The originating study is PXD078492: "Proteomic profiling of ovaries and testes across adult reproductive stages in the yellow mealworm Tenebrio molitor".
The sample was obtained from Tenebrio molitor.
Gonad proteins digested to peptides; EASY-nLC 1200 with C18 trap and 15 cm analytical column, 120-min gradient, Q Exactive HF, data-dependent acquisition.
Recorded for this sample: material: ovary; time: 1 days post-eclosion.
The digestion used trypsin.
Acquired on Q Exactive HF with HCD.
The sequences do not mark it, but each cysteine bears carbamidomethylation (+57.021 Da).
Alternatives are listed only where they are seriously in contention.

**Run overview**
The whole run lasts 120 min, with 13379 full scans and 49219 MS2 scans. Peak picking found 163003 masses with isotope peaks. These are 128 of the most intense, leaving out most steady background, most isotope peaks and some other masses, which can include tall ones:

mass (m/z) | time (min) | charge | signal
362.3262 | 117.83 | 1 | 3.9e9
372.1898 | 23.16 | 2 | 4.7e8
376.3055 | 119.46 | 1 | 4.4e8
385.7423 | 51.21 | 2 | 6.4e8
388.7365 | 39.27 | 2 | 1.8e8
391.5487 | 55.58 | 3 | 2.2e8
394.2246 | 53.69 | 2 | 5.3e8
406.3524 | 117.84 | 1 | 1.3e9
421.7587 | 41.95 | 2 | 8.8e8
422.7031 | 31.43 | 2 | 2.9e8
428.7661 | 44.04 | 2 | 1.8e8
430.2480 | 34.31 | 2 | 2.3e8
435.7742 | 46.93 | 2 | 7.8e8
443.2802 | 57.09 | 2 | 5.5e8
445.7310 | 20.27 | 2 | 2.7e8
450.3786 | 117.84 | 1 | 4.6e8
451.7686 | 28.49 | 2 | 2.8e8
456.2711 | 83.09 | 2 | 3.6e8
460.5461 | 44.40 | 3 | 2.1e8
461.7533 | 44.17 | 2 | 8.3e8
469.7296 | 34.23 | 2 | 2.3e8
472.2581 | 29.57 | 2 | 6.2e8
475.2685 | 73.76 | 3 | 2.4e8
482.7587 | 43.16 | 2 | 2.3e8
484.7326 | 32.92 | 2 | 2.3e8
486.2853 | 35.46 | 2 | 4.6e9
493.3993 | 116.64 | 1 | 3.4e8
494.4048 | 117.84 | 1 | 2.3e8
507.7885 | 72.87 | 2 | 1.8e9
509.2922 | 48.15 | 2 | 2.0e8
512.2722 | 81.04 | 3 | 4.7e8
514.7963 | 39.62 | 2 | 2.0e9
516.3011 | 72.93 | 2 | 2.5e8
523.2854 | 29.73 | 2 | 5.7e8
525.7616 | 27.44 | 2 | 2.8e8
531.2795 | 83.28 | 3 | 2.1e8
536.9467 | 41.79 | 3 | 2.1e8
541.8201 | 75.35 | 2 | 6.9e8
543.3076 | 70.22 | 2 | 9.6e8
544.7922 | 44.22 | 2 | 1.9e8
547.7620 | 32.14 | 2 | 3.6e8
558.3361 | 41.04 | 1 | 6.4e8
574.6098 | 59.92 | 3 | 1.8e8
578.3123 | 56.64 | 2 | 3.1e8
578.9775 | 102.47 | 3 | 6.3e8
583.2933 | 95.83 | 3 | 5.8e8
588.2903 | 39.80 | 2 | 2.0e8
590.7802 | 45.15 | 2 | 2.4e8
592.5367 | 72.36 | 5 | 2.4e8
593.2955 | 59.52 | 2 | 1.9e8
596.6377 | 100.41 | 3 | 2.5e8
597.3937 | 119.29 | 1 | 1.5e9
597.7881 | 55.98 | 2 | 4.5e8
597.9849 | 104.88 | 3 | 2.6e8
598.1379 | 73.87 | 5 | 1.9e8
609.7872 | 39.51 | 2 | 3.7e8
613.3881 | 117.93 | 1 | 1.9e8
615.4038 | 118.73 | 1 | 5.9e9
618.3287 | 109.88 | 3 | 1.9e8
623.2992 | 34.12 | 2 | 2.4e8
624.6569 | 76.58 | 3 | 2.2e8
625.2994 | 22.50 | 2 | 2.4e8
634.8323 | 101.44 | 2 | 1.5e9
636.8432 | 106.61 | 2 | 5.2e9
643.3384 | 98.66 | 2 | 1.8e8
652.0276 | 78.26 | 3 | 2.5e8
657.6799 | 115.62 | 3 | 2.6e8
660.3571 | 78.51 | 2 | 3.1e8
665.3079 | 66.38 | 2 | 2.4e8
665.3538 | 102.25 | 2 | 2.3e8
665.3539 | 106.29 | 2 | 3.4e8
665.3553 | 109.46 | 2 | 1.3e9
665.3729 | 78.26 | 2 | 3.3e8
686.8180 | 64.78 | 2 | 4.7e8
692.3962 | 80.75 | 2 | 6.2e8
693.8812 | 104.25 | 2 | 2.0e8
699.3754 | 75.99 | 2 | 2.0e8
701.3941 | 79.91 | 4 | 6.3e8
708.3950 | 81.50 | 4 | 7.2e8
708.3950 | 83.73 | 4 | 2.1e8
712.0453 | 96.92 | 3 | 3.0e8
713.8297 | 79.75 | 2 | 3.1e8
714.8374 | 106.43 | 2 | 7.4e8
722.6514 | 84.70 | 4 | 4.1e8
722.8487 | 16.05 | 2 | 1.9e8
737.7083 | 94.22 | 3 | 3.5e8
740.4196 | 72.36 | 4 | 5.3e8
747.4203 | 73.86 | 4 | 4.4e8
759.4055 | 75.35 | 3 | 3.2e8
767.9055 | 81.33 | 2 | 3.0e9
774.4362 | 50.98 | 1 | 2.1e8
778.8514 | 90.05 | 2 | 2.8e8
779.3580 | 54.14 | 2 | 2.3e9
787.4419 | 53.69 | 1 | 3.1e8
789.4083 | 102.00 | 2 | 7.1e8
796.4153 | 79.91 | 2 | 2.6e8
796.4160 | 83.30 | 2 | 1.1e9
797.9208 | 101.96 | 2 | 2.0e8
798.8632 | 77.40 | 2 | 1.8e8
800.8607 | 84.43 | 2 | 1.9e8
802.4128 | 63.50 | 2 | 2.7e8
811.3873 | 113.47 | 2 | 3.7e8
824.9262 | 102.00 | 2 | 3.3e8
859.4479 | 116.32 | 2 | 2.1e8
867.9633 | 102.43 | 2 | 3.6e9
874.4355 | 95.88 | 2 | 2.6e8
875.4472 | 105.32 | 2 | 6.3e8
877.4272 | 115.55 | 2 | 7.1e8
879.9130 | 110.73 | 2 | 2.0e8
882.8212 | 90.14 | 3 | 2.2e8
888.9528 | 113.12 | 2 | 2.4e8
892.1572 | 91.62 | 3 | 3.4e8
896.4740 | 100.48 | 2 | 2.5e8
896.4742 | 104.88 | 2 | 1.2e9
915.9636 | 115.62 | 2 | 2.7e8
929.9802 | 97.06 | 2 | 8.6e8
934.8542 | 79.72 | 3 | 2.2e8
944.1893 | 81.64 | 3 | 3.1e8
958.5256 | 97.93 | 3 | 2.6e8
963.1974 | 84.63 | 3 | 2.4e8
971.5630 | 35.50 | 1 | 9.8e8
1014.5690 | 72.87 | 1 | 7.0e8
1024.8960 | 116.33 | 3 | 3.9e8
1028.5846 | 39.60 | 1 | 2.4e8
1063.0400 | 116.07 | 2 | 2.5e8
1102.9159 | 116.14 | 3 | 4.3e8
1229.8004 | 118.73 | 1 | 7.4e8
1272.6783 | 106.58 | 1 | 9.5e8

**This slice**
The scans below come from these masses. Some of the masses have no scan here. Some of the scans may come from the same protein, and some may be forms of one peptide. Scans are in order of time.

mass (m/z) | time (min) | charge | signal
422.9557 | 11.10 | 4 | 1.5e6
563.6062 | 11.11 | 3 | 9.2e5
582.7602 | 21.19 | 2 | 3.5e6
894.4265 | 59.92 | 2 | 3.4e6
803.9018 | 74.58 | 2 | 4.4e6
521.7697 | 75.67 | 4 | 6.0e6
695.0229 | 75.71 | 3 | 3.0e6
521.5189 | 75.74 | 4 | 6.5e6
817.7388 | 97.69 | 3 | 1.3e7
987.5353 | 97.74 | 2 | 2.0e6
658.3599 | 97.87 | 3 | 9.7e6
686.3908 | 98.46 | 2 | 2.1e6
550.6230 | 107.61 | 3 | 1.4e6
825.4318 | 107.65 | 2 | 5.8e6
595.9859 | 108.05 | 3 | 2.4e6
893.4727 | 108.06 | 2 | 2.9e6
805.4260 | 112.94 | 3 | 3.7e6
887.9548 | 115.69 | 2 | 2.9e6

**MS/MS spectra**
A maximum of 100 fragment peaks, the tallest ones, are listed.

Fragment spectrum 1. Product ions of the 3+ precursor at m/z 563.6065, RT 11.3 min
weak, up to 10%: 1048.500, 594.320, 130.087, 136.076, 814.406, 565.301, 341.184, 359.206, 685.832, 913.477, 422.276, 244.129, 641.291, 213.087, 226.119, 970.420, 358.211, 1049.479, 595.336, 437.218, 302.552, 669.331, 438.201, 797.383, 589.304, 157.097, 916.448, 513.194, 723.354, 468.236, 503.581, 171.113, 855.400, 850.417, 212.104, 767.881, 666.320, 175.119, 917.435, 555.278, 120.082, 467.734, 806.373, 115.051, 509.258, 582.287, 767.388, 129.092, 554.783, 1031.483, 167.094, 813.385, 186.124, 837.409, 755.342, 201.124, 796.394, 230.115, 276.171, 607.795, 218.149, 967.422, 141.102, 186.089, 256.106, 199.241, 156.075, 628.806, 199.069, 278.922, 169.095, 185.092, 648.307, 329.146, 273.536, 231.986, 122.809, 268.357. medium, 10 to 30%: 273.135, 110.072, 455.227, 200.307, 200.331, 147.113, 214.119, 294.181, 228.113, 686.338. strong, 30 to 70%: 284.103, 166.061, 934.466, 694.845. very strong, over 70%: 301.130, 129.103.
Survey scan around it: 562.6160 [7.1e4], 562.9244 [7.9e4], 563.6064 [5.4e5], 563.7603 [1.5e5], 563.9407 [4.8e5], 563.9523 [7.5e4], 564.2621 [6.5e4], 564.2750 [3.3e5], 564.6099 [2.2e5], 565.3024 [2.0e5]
Interpretation: YHPDKNPNEGDKFK (prob. 99%)
Peak annotations: {"147.113": "y1", "294.181": "y2", "422.276": "y3", "594.320": "y5", "723.354": "y6", "837.409": "y7", "934.466": "y8", "467.734": "y8++", "1048.500": "y9", "694.845": "y12++", "301.130": "b2", "755.342": "b6", "129.103": "y1-H2O", "130.087": "y1-NH3", "276.171": "y2-H2O", "916.448": "y8-H2O", "917.435": "y8-NH3", "1031.483": "y9-NH3", "685.832": "y12-H2O++", "686.338": "y12-NH3++", "273.135": "a2", "341.184": "internal PDK", "455.227": "internal PDKN", "513.194": "internal PNEGD", "641.291": "internal PNEGDK", "666.320": "internal PDKNPN", "110.072": "immonium H", "120.082": "immonium F", "136.076": "immonium Y", "468.236": "y8++ M+1"}

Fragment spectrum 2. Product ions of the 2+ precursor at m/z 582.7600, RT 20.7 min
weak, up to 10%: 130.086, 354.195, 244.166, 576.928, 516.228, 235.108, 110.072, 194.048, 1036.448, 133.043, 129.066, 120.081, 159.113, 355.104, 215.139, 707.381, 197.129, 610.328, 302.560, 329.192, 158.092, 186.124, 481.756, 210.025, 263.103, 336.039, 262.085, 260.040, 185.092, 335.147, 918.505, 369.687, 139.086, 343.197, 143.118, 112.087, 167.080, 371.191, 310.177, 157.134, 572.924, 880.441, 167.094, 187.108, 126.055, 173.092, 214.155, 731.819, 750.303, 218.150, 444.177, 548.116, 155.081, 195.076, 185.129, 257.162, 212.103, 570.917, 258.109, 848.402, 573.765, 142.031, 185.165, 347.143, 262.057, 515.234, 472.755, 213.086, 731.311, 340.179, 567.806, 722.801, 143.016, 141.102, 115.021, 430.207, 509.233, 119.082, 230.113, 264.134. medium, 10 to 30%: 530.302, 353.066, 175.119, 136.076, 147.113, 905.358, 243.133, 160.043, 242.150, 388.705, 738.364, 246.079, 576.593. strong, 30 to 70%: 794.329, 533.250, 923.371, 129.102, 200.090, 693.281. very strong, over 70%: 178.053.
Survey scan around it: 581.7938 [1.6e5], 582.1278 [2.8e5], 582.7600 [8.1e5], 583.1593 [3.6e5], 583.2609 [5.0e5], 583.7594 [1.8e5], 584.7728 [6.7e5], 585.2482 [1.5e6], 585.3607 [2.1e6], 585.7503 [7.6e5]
Interpretation: GAIETCPTCR (prob. 99%)
Peak annotations: {"175.119": "y1", "335.147": "y2", "533.250": "y4", "693.281": "y5", "347.143": "y5++", "794.329": "y6", "923.371": "y7", "1036.448": "y8", "129.066": "b2", "242.150": "b3", "371.191": "b4", "158.092": "y1-NH3", "515.234": "y4-H2O", "516.228": "y4-NH3", "905.358": "y7-H2O", "214.155": "a3", "343.197": "a4", "112.087": "immonium R-NH3", "133.043": "immonium C(cam)"}

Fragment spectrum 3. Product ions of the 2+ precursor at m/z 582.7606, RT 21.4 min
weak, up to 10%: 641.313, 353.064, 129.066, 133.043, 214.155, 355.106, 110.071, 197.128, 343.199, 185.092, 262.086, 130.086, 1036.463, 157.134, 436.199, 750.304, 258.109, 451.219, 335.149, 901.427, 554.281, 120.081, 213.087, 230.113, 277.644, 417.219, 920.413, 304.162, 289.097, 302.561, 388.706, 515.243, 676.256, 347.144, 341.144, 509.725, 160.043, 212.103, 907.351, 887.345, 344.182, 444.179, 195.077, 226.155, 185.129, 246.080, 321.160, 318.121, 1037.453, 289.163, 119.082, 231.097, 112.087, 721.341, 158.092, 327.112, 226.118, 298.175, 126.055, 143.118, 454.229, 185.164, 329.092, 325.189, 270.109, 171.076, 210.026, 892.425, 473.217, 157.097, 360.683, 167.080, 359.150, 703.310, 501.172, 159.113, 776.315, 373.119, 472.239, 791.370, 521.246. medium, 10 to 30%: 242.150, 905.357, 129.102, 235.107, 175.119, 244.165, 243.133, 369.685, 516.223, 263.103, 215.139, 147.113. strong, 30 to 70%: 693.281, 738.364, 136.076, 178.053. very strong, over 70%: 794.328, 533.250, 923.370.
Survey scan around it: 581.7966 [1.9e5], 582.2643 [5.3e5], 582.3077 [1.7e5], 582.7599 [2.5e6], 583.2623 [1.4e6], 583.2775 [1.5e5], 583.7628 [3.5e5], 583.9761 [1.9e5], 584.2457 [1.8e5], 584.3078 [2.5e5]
The same precursor as scan 2. Recurring here: scan 2's y1, y2, y4, y5, y5++, y6, y7 and y8.
Interpretation: GAIETCPTCR (prob. 99%)
Peak annotations: {"175.119": "y1", "335.149": "y2", "436.199": "y3", "533.250": "y4", "693.281": "y5", "347.144": "y5++", "794.328": "y6", "923.370": "y7", "1036.463": "y8", "129.066": "b2", "242.150": "b3", "472.239": "b5", "158.092": "y1-NH3", "318.121": "y2-NH3", "515.243": "y4-H2O", "516.223": "y4-NH3", "676.256": "y5-NH3", "776.315": "y6-H2O", "905.357": "y7-H2O", "509.725": "y8-H2O++", "454.229": "b5-H2O", "214.155": "a3", "157.134": "internal AI-CO", "185.129": "internal AI", "213.087": "internal ET-H2O", "215.139": "internal IE-CO", "231.097": "internal ET", "243.133": "internal IE", "262.086": "internal TC", "344.182": "internal IET", "112.087": "immonium R-NH3", "133.043": "immonium C(cam)"}

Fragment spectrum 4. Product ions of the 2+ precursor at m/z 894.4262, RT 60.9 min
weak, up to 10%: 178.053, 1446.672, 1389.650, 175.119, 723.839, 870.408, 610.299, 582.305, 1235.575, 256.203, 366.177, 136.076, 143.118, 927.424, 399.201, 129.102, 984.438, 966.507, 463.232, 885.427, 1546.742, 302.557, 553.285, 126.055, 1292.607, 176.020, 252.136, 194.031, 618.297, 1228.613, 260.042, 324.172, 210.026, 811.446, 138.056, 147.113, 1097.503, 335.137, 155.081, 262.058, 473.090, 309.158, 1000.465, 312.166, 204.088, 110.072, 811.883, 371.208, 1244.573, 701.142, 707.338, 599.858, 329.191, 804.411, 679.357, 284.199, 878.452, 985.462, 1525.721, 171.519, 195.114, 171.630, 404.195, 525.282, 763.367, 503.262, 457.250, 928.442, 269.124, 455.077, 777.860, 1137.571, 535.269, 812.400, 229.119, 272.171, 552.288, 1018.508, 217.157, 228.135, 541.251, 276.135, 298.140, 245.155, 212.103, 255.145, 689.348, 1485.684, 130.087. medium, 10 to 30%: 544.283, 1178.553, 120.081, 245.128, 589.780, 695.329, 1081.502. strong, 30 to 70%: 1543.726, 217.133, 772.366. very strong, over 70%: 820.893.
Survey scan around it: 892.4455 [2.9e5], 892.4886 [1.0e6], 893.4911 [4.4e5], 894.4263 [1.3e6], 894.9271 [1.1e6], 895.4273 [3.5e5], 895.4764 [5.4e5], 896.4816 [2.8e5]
Interpretation: no peptide assigned

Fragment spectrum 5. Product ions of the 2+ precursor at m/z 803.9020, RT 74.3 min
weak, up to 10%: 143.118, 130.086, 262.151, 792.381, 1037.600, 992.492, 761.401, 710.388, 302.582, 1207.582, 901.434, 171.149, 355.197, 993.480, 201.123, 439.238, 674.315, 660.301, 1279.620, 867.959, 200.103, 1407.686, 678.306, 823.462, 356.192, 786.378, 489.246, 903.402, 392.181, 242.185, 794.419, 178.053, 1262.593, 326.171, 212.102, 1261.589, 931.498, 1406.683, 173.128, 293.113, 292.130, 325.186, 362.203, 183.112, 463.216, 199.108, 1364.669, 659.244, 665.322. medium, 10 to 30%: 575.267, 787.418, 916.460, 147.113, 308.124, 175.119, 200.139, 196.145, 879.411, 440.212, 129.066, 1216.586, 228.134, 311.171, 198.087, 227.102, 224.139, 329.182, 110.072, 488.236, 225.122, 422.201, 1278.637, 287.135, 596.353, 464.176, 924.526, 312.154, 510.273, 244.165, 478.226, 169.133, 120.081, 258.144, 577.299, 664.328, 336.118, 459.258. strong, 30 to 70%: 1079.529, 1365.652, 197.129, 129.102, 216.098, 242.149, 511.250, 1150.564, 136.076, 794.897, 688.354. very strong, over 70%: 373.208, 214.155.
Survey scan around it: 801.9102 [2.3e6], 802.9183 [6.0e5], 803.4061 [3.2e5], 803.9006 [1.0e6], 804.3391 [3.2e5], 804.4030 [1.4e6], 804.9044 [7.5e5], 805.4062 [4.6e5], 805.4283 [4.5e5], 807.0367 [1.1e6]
Interpretation: QISQAYEVLSDPEK (prob. 99%)
Peak annotations: {"147.113": "y1", "373.208": "y3", "488.236": "y4", "575.267": "y5", "688.354": "y6", "787.418": "y7", "916.460": "y8", "1079.529": "y9", "1150.564": "y10", "1365.652": "y12", "242.149": "b2", "329.182": "b3", "129.102": "y1-H2O", "130.086": "y1-NH3", "258.144": "y2-H2O", "355.197": "y3-H2O", "1261.589": "y11-NH3", "224.139": "b2-H2O", "225.122": "b2-NH3", "311.171": "b3-H2O", "312.154": "b3-NH3", "440.212": "b4-NH3", "511.250": "b5-NH3", "674.315": "b6-NH3", "901.434": "b8-H2O", "1216.586": "b11-H2O", "214.155": "a2", "794.897": "precursor-H2O++", "173.128": "internal IS-CO", "183.112": "internal IS-H2O", "198.087": "internal SQ-H2O", "199.108": "internal PE-CO", "200.103": "internal QA", "201.123": "internal IS", "216.098": "internal SQ", "227.102": "internal PE", "287.135": "internal SQA", "293.113": "internal YE", "392.181": "internal YEV", "463.216": "internal AYEV", "136.076": "immonium Y", "1262.593": "y11-NH3 M+1"}

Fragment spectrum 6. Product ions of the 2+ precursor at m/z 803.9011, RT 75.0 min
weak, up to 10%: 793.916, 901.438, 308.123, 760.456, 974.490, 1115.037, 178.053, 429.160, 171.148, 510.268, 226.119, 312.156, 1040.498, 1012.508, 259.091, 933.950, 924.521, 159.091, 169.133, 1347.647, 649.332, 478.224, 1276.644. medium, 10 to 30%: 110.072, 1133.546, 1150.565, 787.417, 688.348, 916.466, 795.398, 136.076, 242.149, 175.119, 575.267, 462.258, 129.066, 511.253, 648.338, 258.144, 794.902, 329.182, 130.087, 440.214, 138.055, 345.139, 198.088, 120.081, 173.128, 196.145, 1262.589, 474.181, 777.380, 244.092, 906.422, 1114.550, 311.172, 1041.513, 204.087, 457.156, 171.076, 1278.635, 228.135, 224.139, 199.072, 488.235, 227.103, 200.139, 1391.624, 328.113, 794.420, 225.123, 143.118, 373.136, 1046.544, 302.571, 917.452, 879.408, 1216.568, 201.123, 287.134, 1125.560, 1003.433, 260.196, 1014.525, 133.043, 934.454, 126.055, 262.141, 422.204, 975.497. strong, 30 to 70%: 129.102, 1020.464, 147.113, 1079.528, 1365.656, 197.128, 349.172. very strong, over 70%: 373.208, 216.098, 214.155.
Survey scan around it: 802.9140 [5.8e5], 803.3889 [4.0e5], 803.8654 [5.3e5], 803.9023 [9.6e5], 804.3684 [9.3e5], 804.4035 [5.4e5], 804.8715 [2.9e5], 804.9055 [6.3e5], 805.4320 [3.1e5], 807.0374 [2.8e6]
The same precursor as scan 5. Recurring here: scan 5's y4, y5, y6, y7, y8, y9, y10 and y12.
Interpretation: QISQAYEVLSDPEK (prob. 99%)
Peak annotations: {"147.113": "y1", "373.208": "y3", "488.235": "y4", "575.267": "y5", "688.348": "y6", "787.417": "y7", "916.466": "y8", "1079.528": "y9", "1150.565": "y10", "1278.635": "y11", "1365.656": "y12", "242.149": "b2", "329.182": "b3", "129.102": "y1-H2O", "130.087": "y1-NH3", "258.144": "y2-H2O", "1133.546": "y10-NH3", "1347.647": "y12-H2O", "224.139": "b2-H2O", "225.123": "b2-NH3", "311.172": "b3-H2O", "312.156": "b3-NH3", "440.214": "b4-NH3", "510.268": "b5-H2O", "511.253": "b5-NH3", "901.438": "b8-H2O", "1014.525": "b9-H2O", "214.155": "a2", "794.902": "precursor-H2O++", "173.128": "internal IS-CO", "201.123": "internal IS", "227.103": "internal PE", "287.134": "internal SQA", "429.160": "internal SDPE", "136.076": "immonium Y", "795.398": "precursor-H2O++ M+1"}
Probably mixed in: TNEEINEEWLSDK (2+, m/z 803.87): b2 216.098, y2 262.141, b3 345.139, y3 349.172, y4 462.258, b4 474.181, y5 648.338, y6 777.380, y7 906.422, y8 1020.464, y10 1262.589, y11 1391.624

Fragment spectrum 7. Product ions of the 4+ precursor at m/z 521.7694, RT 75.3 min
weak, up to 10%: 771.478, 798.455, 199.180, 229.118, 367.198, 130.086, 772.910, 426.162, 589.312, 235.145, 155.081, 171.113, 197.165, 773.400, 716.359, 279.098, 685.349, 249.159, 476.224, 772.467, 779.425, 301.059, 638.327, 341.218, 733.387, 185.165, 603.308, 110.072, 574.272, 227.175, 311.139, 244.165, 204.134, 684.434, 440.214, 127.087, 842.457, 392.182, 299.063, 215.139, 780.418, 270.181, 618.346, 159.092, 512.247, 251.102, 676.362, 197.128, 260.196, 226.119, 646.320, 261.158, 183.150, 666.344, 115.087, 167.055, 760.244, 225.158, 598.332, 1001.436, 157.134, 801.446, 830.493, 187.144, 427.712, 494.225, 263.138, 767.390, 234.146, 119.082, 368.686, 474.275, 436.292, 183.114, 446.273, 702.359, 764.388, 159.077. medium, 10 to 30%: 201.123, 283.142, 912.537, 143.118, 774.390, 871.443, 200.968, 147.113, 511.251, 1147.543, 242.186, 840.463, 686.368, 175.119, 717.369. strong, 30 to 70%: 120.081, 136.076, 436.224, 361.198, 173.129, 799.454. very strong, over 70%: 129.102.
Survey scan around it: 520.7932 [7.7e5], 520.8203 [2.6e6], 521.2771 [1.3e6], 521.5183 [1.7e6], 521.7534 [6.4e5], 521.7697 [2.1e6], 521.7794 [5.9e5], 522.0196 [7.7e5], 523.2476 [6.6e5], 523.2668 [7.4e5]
Interpretation: FYDILGVKPGCSQDDLKK picked at isotope +1 (prob. 90%)
Peak annotations: {"147.113": "y1", "618.346": "y5", "1147.543": "y10", "574.272": "y10++", "638.327": "y11++", "716.359": "y13++", "772.910": "y14++", "311.139": "b2", "426.162": "b3", "646.320": "b17+++", "129.102": "y1-H2O", "130.086": "y1-NH3", "764.388": "y14-NH3++", "283.142": "a2", "270.181": "internal LGV", "392.182": "internal YDI", "120.081": "immonium F", "136.076": "immonium Y"}

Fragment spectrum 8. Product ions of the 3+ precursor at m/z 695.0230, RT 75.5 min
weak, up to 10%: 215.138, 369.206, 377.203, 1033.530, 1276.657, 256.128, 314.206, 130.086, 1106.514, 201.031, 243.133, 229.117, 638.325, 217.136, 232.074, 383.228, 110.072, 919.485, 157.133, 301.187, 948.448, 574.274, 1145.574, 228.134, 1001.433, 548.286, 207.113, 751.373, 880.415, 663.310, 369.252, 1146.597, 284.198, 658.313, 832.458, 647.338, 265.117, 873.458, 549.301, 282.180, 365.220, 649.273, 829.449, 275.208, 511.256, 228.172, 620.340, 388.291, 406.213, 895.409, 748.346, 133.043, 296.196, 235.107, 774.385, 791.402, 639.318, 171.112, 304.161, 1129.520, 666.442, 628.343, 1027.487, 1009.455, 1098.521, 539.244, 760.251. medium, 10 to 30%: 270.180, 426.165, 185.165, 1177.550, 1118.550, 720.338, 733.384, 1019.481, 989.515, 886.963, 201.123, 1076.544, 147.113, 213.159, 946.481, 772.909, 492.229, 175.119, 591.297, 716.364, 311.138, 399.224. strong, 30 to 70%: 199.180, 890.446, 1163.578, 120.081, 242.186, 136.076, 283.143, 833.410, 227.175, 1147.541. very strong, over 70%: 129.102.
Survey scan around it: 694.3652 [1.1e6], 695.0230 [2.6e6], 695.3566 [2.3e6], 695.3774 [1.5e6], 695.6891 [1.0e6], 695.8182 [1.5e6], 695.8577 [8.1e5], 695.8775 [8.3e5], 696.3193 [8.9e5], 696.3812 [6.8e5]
Interpretation: FYDILGVKPGCSQDDLKK (prob. 99%)
Peak annotations: {"147.113": "y1", "275.208": "y2", "388.291": "y3", "1147.541": "y10", "574.274": "y10++", "638.325": "y11++", "716.364": "y13++", "772.909": "y14++", "829.449": "y15++", "886.963": "y16++", "311.138": "b2", "426.165": "b3", "539.244": "b4", "129.102": "y1-H2O", "130.086": "y1-NH3", "1129.520": "y10-H2O", "919.485": "b8-NH3", "283.143": "a2", "511.256": "a4", "270.180": "internal LGV", "284.198": "internal ILG", "399.224": "internal DILG", "120.081": "immonium F", "133.043": "immonium C(cam)", "136.076": "immonium Y"}
Probably mixed in: ILSSVGIEVDTEK (2+, m/z 695.38): b2 227.175, b3 314.206, y3 377.203, y4 492.229, y5 591.297, y6 720.338, y8 890.446, y9 989.515, y10 1076.544, y11 1163.578, y12 1276.657

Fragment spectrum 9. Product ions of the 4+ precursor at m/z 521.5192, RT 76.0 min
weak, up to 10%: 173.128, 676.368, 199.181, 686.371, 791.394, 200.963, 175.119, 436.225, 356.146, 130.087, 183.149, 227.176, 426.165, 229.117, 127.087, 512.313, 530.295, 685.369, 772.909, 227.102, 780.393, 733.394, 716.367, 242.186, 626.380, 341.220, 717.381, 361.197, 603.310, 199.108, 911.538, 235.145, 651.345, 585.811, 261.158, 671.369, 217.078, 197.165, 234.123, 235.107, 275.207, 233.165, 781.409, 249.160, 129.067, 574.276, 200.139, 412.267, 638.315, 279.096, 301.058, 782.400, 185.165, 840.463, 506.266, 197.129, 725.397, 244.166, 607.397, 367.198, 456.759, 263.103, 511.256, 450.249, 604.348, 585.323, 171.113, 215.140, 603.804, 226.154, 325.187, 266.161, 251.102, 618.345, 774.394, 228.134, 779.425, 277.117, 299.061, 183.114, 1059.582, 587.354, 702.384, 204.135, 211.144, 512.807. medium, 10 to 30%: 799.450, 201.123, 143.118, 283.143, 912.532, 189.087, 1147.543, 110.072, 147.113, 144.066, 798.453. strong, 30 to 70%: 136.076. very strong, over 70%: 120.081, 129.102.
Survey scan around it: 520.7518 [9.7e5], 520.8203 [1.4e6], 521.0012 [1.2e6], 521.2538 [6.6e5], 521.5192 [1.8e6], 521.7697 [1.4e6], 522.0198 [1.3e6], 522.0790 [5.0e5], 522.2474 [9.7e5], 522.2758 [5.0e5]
The same neutral mass as scan 8, in a different charge state. Recurring here: scan 8's b3, y1, y2, y10, y10++, y13++ and y14++.
Interpretation: FYDILGVKPGCSQDDLKK (prob. 90%)
Peak annotations: {"147.113": "y1", "275.207": "y2", "618.345": "y5", "1147.543": "y10", "574.276": "y10++", "716.367": "y13++", "772.909": "y14++", "426.165": "b3", "129.102": "y1-H2O", "130.087": "y1-NH3", "283.143": "a2", "120.081": "immonium F", "136.076": "immonium Y"}

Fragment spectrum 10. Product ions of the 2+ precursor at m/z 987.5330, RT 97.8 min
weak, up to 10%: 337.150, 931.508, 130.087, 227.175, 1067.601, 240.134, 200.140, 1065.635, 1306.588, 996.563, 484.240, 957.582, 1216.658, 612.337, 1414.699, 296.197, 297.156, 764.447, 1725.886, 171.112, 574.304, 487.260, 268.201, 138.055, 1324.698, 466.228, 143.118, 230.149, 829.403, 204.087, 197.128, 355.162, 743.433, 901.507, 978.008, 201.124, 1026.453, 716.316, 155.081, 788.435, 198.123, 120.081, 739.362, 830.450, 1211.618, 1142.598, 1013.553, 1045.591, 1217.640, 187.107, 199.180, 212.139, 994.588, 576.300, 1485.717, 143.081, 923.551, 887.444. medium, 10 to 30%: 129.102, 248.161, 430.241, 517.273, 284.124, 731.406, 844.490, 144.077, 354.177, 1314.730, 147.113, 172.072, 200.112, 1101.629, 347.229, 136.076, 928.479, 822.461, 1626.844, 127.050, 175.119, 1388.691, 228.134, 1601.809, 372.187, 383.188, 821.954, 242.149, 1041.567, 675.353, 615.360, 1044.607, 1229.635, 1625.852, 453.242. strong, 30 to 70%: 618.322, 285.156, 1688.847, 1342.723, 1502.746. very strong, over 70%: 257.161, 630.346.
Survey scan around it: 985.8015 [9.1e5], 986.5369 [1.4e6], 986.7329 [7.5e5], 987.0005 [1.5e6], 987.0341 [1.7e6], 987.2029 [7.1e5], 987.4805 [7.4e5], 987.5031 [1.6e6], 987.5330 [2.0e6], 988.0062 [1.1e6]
Interpretation: TLDDRDLVITSLPGEVTK picked at isotope +2 (prob. 99%)
Peak annotations: {"147.113": "y1", "248.161": "y2", "347.229": "y3", "630.346": "y6", "743.433": "y7", "830.450": "y8", "931.508": "y9", "1044.607": "y10", "764.447": "y14++", "821.954": "y15++", "716.316": "b6", "829.403": "b7", "928.479": "b8", "1041.567": "b9", "1142.598": "b10", "1229.635": "b11", "1342.723": "b12", "1625.852": "b15", "129.102": "y1-H2O", "130.087": "y1-NH3", "230.149": "y2-H2O", "612.337": "y6-H2O", "197.128": "b2-H2O", "1211.618": "b11-H2O", "1324.698": "b12-H2O", "1314.730": "a12", "978.008": "precursor-NH3++", "284.124": "internal PGE", "484.240": "internal PGEVT", "822.461": "y15++ M+1", "1626.844": "b15 M+1"}

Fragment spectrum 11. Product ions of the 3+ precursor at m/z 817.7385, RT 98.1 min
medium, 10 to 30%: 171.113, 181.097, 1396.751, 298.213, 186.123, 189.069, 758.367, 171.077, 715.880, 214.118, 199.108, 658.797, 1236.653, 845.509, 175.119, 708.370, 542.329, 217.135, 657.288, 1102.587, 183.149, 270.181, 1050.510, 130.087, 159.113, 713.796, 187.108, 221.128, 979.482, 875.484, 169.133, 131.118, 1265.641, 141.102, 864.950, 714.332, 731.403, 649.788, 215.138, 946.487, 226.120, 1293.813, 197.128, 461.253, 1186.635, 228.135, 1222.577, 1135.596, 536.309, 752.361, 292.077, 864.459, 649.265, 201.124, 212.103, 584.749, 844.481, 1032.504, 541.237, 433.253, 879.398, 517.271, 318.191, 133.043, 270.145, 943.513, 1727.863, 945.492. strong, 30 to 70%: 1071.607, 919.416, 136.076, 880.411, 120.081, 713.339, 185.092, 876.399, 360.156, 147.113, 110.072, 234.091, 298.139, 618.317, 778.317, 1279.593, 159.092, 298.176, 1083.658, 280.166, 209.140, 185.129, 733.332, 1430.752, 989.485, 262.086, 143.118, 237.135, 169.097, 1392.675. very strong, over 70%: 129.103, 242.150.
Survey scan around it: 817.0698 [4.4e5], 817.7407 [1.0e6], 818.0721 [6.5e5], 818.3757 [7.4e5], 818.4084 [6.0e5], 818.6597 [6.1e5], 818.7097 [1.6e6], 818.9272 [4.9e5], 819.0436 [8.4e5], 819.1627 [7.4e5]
Interpretation: no reliable match

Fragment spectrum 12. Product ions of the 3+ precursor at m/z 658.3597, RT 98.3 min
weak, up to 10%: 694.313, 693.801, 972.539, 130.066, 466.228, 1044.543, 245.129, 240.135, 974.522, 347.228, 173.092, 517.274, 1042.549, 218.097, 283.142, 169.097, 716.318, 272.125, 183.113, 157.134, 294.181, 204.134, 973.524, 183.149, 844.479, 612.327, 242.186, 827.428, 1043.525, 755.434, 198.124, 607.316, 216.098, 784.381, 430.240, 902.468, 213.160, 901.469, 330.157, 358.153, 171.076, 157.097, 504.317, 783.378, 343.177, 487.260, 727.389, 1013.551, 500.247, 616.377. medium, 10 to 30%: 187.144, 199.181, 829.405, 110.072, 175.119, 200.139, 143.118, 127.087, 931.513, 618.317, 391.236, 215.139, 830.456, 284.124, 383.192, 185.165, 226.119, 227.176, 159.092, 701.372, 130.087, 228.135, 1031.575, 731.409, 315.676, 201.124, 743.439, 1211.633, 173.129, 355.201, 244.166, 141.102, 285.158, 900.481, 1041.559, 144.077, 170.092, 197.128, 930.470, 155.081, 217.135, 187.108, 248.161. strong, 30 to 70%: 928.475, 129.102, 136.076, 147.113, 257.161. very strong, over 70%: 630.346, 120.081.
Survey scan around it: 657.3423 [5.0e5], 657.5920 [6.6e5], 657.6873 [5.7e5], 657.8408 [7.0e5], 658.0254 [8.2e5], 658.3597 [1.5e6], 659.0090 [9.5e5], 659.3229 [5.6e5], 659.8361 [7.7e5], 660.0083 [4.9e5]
Interpretation: TLDDRDLVITSLPGEVTK picked at isotope +1 (prob. 99%)
Peak annotations: {"147.113": "y1", "248.161": "y2", "347.228": "y3", "630.346": "y6", "315.676": "y6++", "830.456": "y8", "931.513": "y9", "215.139": "b2", "716.318": "b6", "829.405": "b7", "928.475": "b8", "1041.559": "b9", "129.102": "y1-H2O", "130.087": "y1-NH3", "755.434": "y14-H2O++", "197.128": "b2-H2O", "1211.633": "b11-H2O", "187.144": "a2", "900.481": "a8", "284.124": "internal PGE", "355.201": "internal SLPG", "383.192": "internal PGEV", "500.247": "internal LDDR"}

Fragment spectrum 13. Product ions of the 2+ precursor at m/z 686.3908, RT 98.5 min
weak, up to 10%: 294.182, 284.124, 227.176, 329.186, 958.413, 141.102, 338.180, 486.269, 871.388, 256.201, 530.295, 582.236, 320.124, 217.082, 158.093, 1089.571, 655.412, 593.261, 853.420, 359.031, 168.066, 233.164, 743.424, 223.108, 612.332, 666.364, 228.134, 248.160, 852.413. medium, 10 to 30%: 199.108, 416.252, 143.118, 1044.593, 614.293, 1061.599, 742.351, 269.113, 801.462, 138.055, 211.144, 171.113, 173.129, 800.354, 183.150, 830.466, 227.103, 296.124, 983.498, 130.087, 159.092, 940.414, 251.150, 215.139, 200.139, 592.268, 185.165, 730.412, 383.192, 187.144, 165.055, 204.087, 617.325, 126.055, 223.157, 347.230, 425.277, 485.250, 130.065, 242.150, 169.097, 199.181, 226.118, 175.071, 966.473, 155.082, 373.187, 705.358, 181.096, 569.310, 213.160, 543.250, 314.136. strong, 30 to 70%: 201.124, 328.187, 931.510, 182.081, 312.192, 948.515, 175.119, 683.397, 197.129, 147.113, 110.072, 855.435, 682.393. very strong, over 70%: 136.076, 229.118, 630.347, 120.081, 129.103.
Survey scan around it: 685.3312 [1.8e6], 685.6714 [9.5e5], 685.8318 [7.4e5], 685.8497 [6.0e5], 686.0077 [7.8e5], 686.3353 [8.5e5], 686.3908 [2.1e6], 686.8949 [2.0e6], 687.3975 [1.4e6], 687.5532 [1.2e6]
Interpretation: DLVITSLPGEVTK (prob. 99%)
Peak annotations: {"147.113": "y1", "248.160": "y2", "347.230": "y3", "630.347": "y6", "743.424": "y7", "830.466": "y8", "931.510": "y9", "1044.593": "y10", "229.118": "b2", "328.187": "b3", "129.103": "y1-H2O", "130.087": "y1-NH3", "612.332": "y6-H2O", "201.124": "a2", "284.124": "internal PGE", "383.192": "internal PGEV"}
Probably mixed in: TPIIFALSNPTAK (2+, m/z 686.90): b2 199.108, b3 312.192, y4 416.252, b4 425.277, y5 530.295, y6 617.325, y7 730.412, y9 948.515, y10 1061.599

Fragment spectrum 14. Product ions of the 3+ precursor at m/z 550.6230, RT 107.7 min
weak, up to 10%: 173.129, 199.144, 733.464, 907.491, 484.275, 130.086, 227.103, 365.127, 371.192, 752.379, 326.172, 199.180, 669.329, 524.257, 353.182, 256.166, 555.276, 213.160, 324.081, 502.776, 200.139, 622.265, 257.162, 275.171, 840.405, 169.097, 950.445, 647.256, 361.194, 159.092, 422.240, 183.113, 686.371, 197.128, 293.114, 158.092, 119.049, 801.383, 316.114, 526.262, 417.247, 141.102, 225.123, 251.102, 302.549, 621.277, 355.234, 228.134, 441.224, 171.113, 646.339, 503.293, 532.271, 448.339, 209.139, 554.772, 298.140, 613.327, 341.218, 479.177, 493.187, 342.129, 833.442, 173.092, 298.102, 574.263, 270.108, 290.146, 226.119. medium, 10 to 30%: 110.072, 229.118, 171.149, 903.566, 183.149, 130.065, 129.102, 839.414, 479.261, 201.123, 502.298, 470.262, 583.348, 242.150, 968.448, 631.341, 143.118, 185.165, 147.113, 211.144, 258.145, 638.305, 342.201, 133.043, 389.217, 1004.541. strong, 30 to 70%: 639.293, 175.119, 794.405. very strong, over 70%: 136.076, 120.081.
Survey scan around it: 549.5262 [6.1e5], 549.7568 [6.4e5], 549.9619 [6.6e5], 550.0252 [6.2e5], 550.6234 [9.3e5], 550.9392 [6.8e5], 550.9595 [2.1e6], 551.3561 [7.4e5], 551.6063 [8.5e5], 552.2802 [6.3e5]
Interpretation: VELQLVESLCGFQK (prob. 99%)
Peak annotations: {"147.113": "y1", "275.171": "y2", "422.240": "y3", "479.261": "y4", "639.293": "y5", "752.379": "y6", "839.414": "y7", "968.448": "y8", "229.118": "b2", "342.201": "b3", "470.262": "b4", "583.348": "b5", "129.102": "y1-H2O", "130.086": "y1-NH3", "257.162": "y2-H2O", "258.145": "y2-NH3", "622.265": "y5-NH3", "950.445": "y8-H2O", "201.123": "a2", "341.218": "internal QLV", "353.182": "internal ELQ-H2O", "355.234": "internal LQL", "365.127": "internal CGF", "371.192": "internal ELQ", "484.275": "internal ELQL", "493.187": "internal CGFQ", "120.081": "immonium F", "133.043": "immonium C(cam)"}
Probably mixed in: EADYPAPLYELVDR (3+, m/z 550.94): y1 175.119, y2 290.146, b3 316.114, y3 389.217, b4 479.177, y4 502.298, y5 631.341, y6 794.405, y7 907.491, y8 1004.541

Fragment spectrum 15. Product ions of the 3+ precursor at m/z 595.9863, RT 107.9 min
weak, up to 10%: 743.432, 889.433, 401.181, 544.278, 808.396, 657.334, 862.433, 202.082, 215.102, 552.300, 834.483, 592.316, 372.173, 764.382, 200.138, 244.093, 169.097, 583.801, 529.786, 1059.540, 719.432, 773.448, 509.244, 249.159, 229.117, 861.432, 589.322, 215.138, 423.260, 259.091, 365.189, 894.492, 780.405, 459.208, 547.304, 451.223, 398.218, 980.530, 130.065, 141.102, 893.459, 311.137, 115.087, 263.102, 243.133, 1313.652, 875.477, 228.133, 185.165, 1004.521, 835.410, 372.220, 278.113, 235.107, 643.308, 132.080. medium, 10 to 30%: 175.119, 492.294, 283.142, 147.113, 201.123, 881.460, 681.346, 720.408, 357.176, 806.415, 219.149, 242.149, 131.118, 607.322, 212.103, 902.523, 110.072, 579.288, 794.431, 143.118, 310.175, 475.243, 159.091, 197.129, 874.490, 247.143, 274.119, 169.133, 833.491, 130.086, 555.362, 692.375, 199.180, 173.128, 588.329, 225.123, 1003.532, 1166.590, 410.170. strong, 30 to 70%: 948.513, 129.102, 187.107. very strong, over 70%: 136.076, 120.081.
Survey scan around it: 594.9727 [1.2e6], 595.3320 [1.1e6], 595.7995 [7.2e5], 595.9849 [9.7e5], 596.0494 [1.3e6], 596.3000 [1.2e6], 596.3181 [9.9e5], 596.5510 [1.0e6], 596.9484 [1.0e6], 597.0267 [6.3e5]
Interpretation: DVVHQLNVSLEELYK (prob. 99%)
Peak annotations: {"147.113": "y1", "310.175": "y2", "423.260": "y3", "552.300": "y4", "681.346": "y5", "794.431": "y6", "881.460": "y7", "980.530": "y8", "215.102": "b2", "451.223": "b4", "579.288": "b5", "692.375": "b6", "806.415": "b7", "129.102": "y1-H2O", "130.086": "y1-NH3", "187.107": "a2", "372.173": "internal LEE", "459.208": "internal SLEE", "110.072": "immonium H", "136.076": "immonium Y"}

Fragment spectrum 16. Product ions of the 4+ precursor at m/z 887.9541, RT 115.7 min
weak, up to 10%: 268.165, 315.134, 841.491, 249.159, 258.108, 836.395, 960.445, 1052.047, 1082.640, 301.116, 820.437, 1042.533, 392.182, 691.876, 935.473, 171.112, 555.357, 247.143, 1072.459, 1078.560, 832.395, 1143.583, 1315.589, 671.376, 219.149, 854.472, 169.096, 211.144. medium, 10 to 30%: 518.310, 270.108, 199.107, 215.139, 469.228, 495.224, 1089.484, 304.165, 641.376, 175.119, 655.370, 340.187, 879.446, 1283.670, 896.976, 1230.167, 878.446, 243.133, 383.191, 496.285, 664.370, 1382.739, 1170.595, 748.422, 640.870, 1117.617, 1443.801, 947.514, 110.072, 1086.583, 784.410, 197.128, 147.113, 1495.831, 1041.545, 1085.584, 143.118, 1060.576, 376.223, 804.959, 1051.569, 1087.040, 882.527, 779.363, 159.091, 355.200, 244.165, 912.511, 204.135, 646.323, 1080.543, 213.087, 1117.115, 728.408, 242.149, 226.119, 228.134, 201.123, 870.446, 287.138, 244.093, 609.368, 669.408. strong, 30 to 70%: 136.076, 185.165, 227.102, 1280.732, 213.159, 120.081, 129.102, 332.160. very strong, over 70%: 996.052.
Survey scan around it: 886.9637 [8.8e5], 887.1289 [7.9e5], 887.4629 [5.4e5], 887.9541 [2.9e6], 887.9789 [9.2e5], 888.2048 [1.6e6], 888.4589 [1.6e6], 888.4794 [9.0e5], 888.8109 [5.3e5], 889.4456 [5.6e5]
Interpretation: IVFNGEGDQEPELEPGDIIIVLEEKEHPVFR picked at isotope +1 (prob. 99%)
Peak annotations: {"175.119": "y1", "518.310": "y4", "655.370": "y5", "784.410": "y6", "912.511": "y7", "1041.545": "y8", "1170.595": "y9", "1283.670": "y10", "1382.739": "y11", "691.876": "y11++", "1495.831": "y12", "748.422": "y12++", "804.959": "y13++", "947.514": "y16++", "996.052": "y17++", "664.370": "y17+++", "1060.576": "y18++", "1117.115": "y19++", "1230.167": "y21++", "820.437": "y21+++", "213.159": "b2", "832.395": "b8", "960.445": "b9", "1089.484": "b10", "1315.589": "b12", "1051.569": "y18-H2O++", "1052.047": "y18-NH3++", "1072.459": "b10-NH3", "185.165": "a2", "244.093": "internal GEG", "270.108": "internal PGD", "301.116": "internal NGE", "340.187": "internal PEL", "383.191": "internal PGDI", "469.228": "internal EPEL", "110.072": "immonium H", "120.081": "immonium F", "1117.617": "y19++ M+1"}

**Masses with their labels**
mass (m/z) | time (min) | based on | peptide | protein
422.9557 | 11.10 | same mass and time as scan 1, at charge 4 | YHPDKNPNEGDKFK | Uncharacterized protein (A0A8J6HG86)
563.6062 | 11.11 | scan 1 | YHPDKNPNEGDKFK | Uncharacterized protein (A0A8J6HG86)
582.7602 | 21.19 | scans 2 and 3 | GAIETCPTCR | Uncharacterized protein (A0A8J6HG86)
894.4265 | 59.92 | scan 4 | unassigned | -
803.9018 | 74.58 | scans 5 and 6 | QISQAYEVLSDPEK | Uncharacterized protein (A0A8J6HG86)
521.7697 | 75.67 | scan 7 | FYDILGVKPGCSQDDLKK picked at isotope +1 | Uncharacterized protein (A0A8J6HG86)
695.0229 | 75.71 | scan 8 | FYDILGVKPGCSQDDLKK | Uncharacterized protein (A0A8J6HG86)
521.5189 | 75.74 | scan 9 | FYDILGVKPGCSQDDLKK | Uncharacterized protein (A0A8J6HG86)
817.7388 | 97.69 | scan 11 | unassigned | -
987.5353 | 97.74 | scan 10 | TLDDRDLVITSLPGEVTK picked at isotope +2 | Uncharacterized protein (A0A8J6HG86)
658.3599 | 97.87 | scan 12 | TLDDRDLVITSLPGEVTK picked at isotope +1 | Uncharacterized protein (A0A8J6HG86)
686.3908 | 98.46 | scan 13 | DLVITSLPGEVTK | Uncharacterized protein (A0A8J6HG86)
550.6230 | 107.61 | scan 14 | VELQLVESLCGFQK | Uncharacterized protein (A0A8J6HG86)
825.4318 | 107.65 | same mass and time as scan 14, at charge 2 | VELQLVESLCGFQK | Uncharacterized protein (A0A8J6HG86)
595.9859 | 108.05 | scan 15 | DVVHQLNVSLEELYK | Uncharacterized protein (A0A8J6HG86)
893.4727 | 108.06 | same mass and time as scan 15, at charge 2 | DVVHQLNVSLEELYK | Uncharacterized protein (A0A8J6HG86)
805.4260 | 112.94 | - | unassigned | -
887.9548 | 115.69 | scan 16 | IVFNGEGDQEPELEPGDIIIVLEEKEHPVFR picked at isotope +1 | Uncharacterized protein (A0A8J6HG86)

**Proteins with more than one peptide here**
- Scans 1, 2, 3, 5, 6, 7, 8, 9, 10, 12, 13, 14, 15 and 16: 9 peptides of Uncharacterized protein (GEV33_008711, A0A8J6HG86). These scans cover residues 7-24, 33-60, 111-125, 150-159, 227-257, 267-280 and 284-301 of its 672 residues.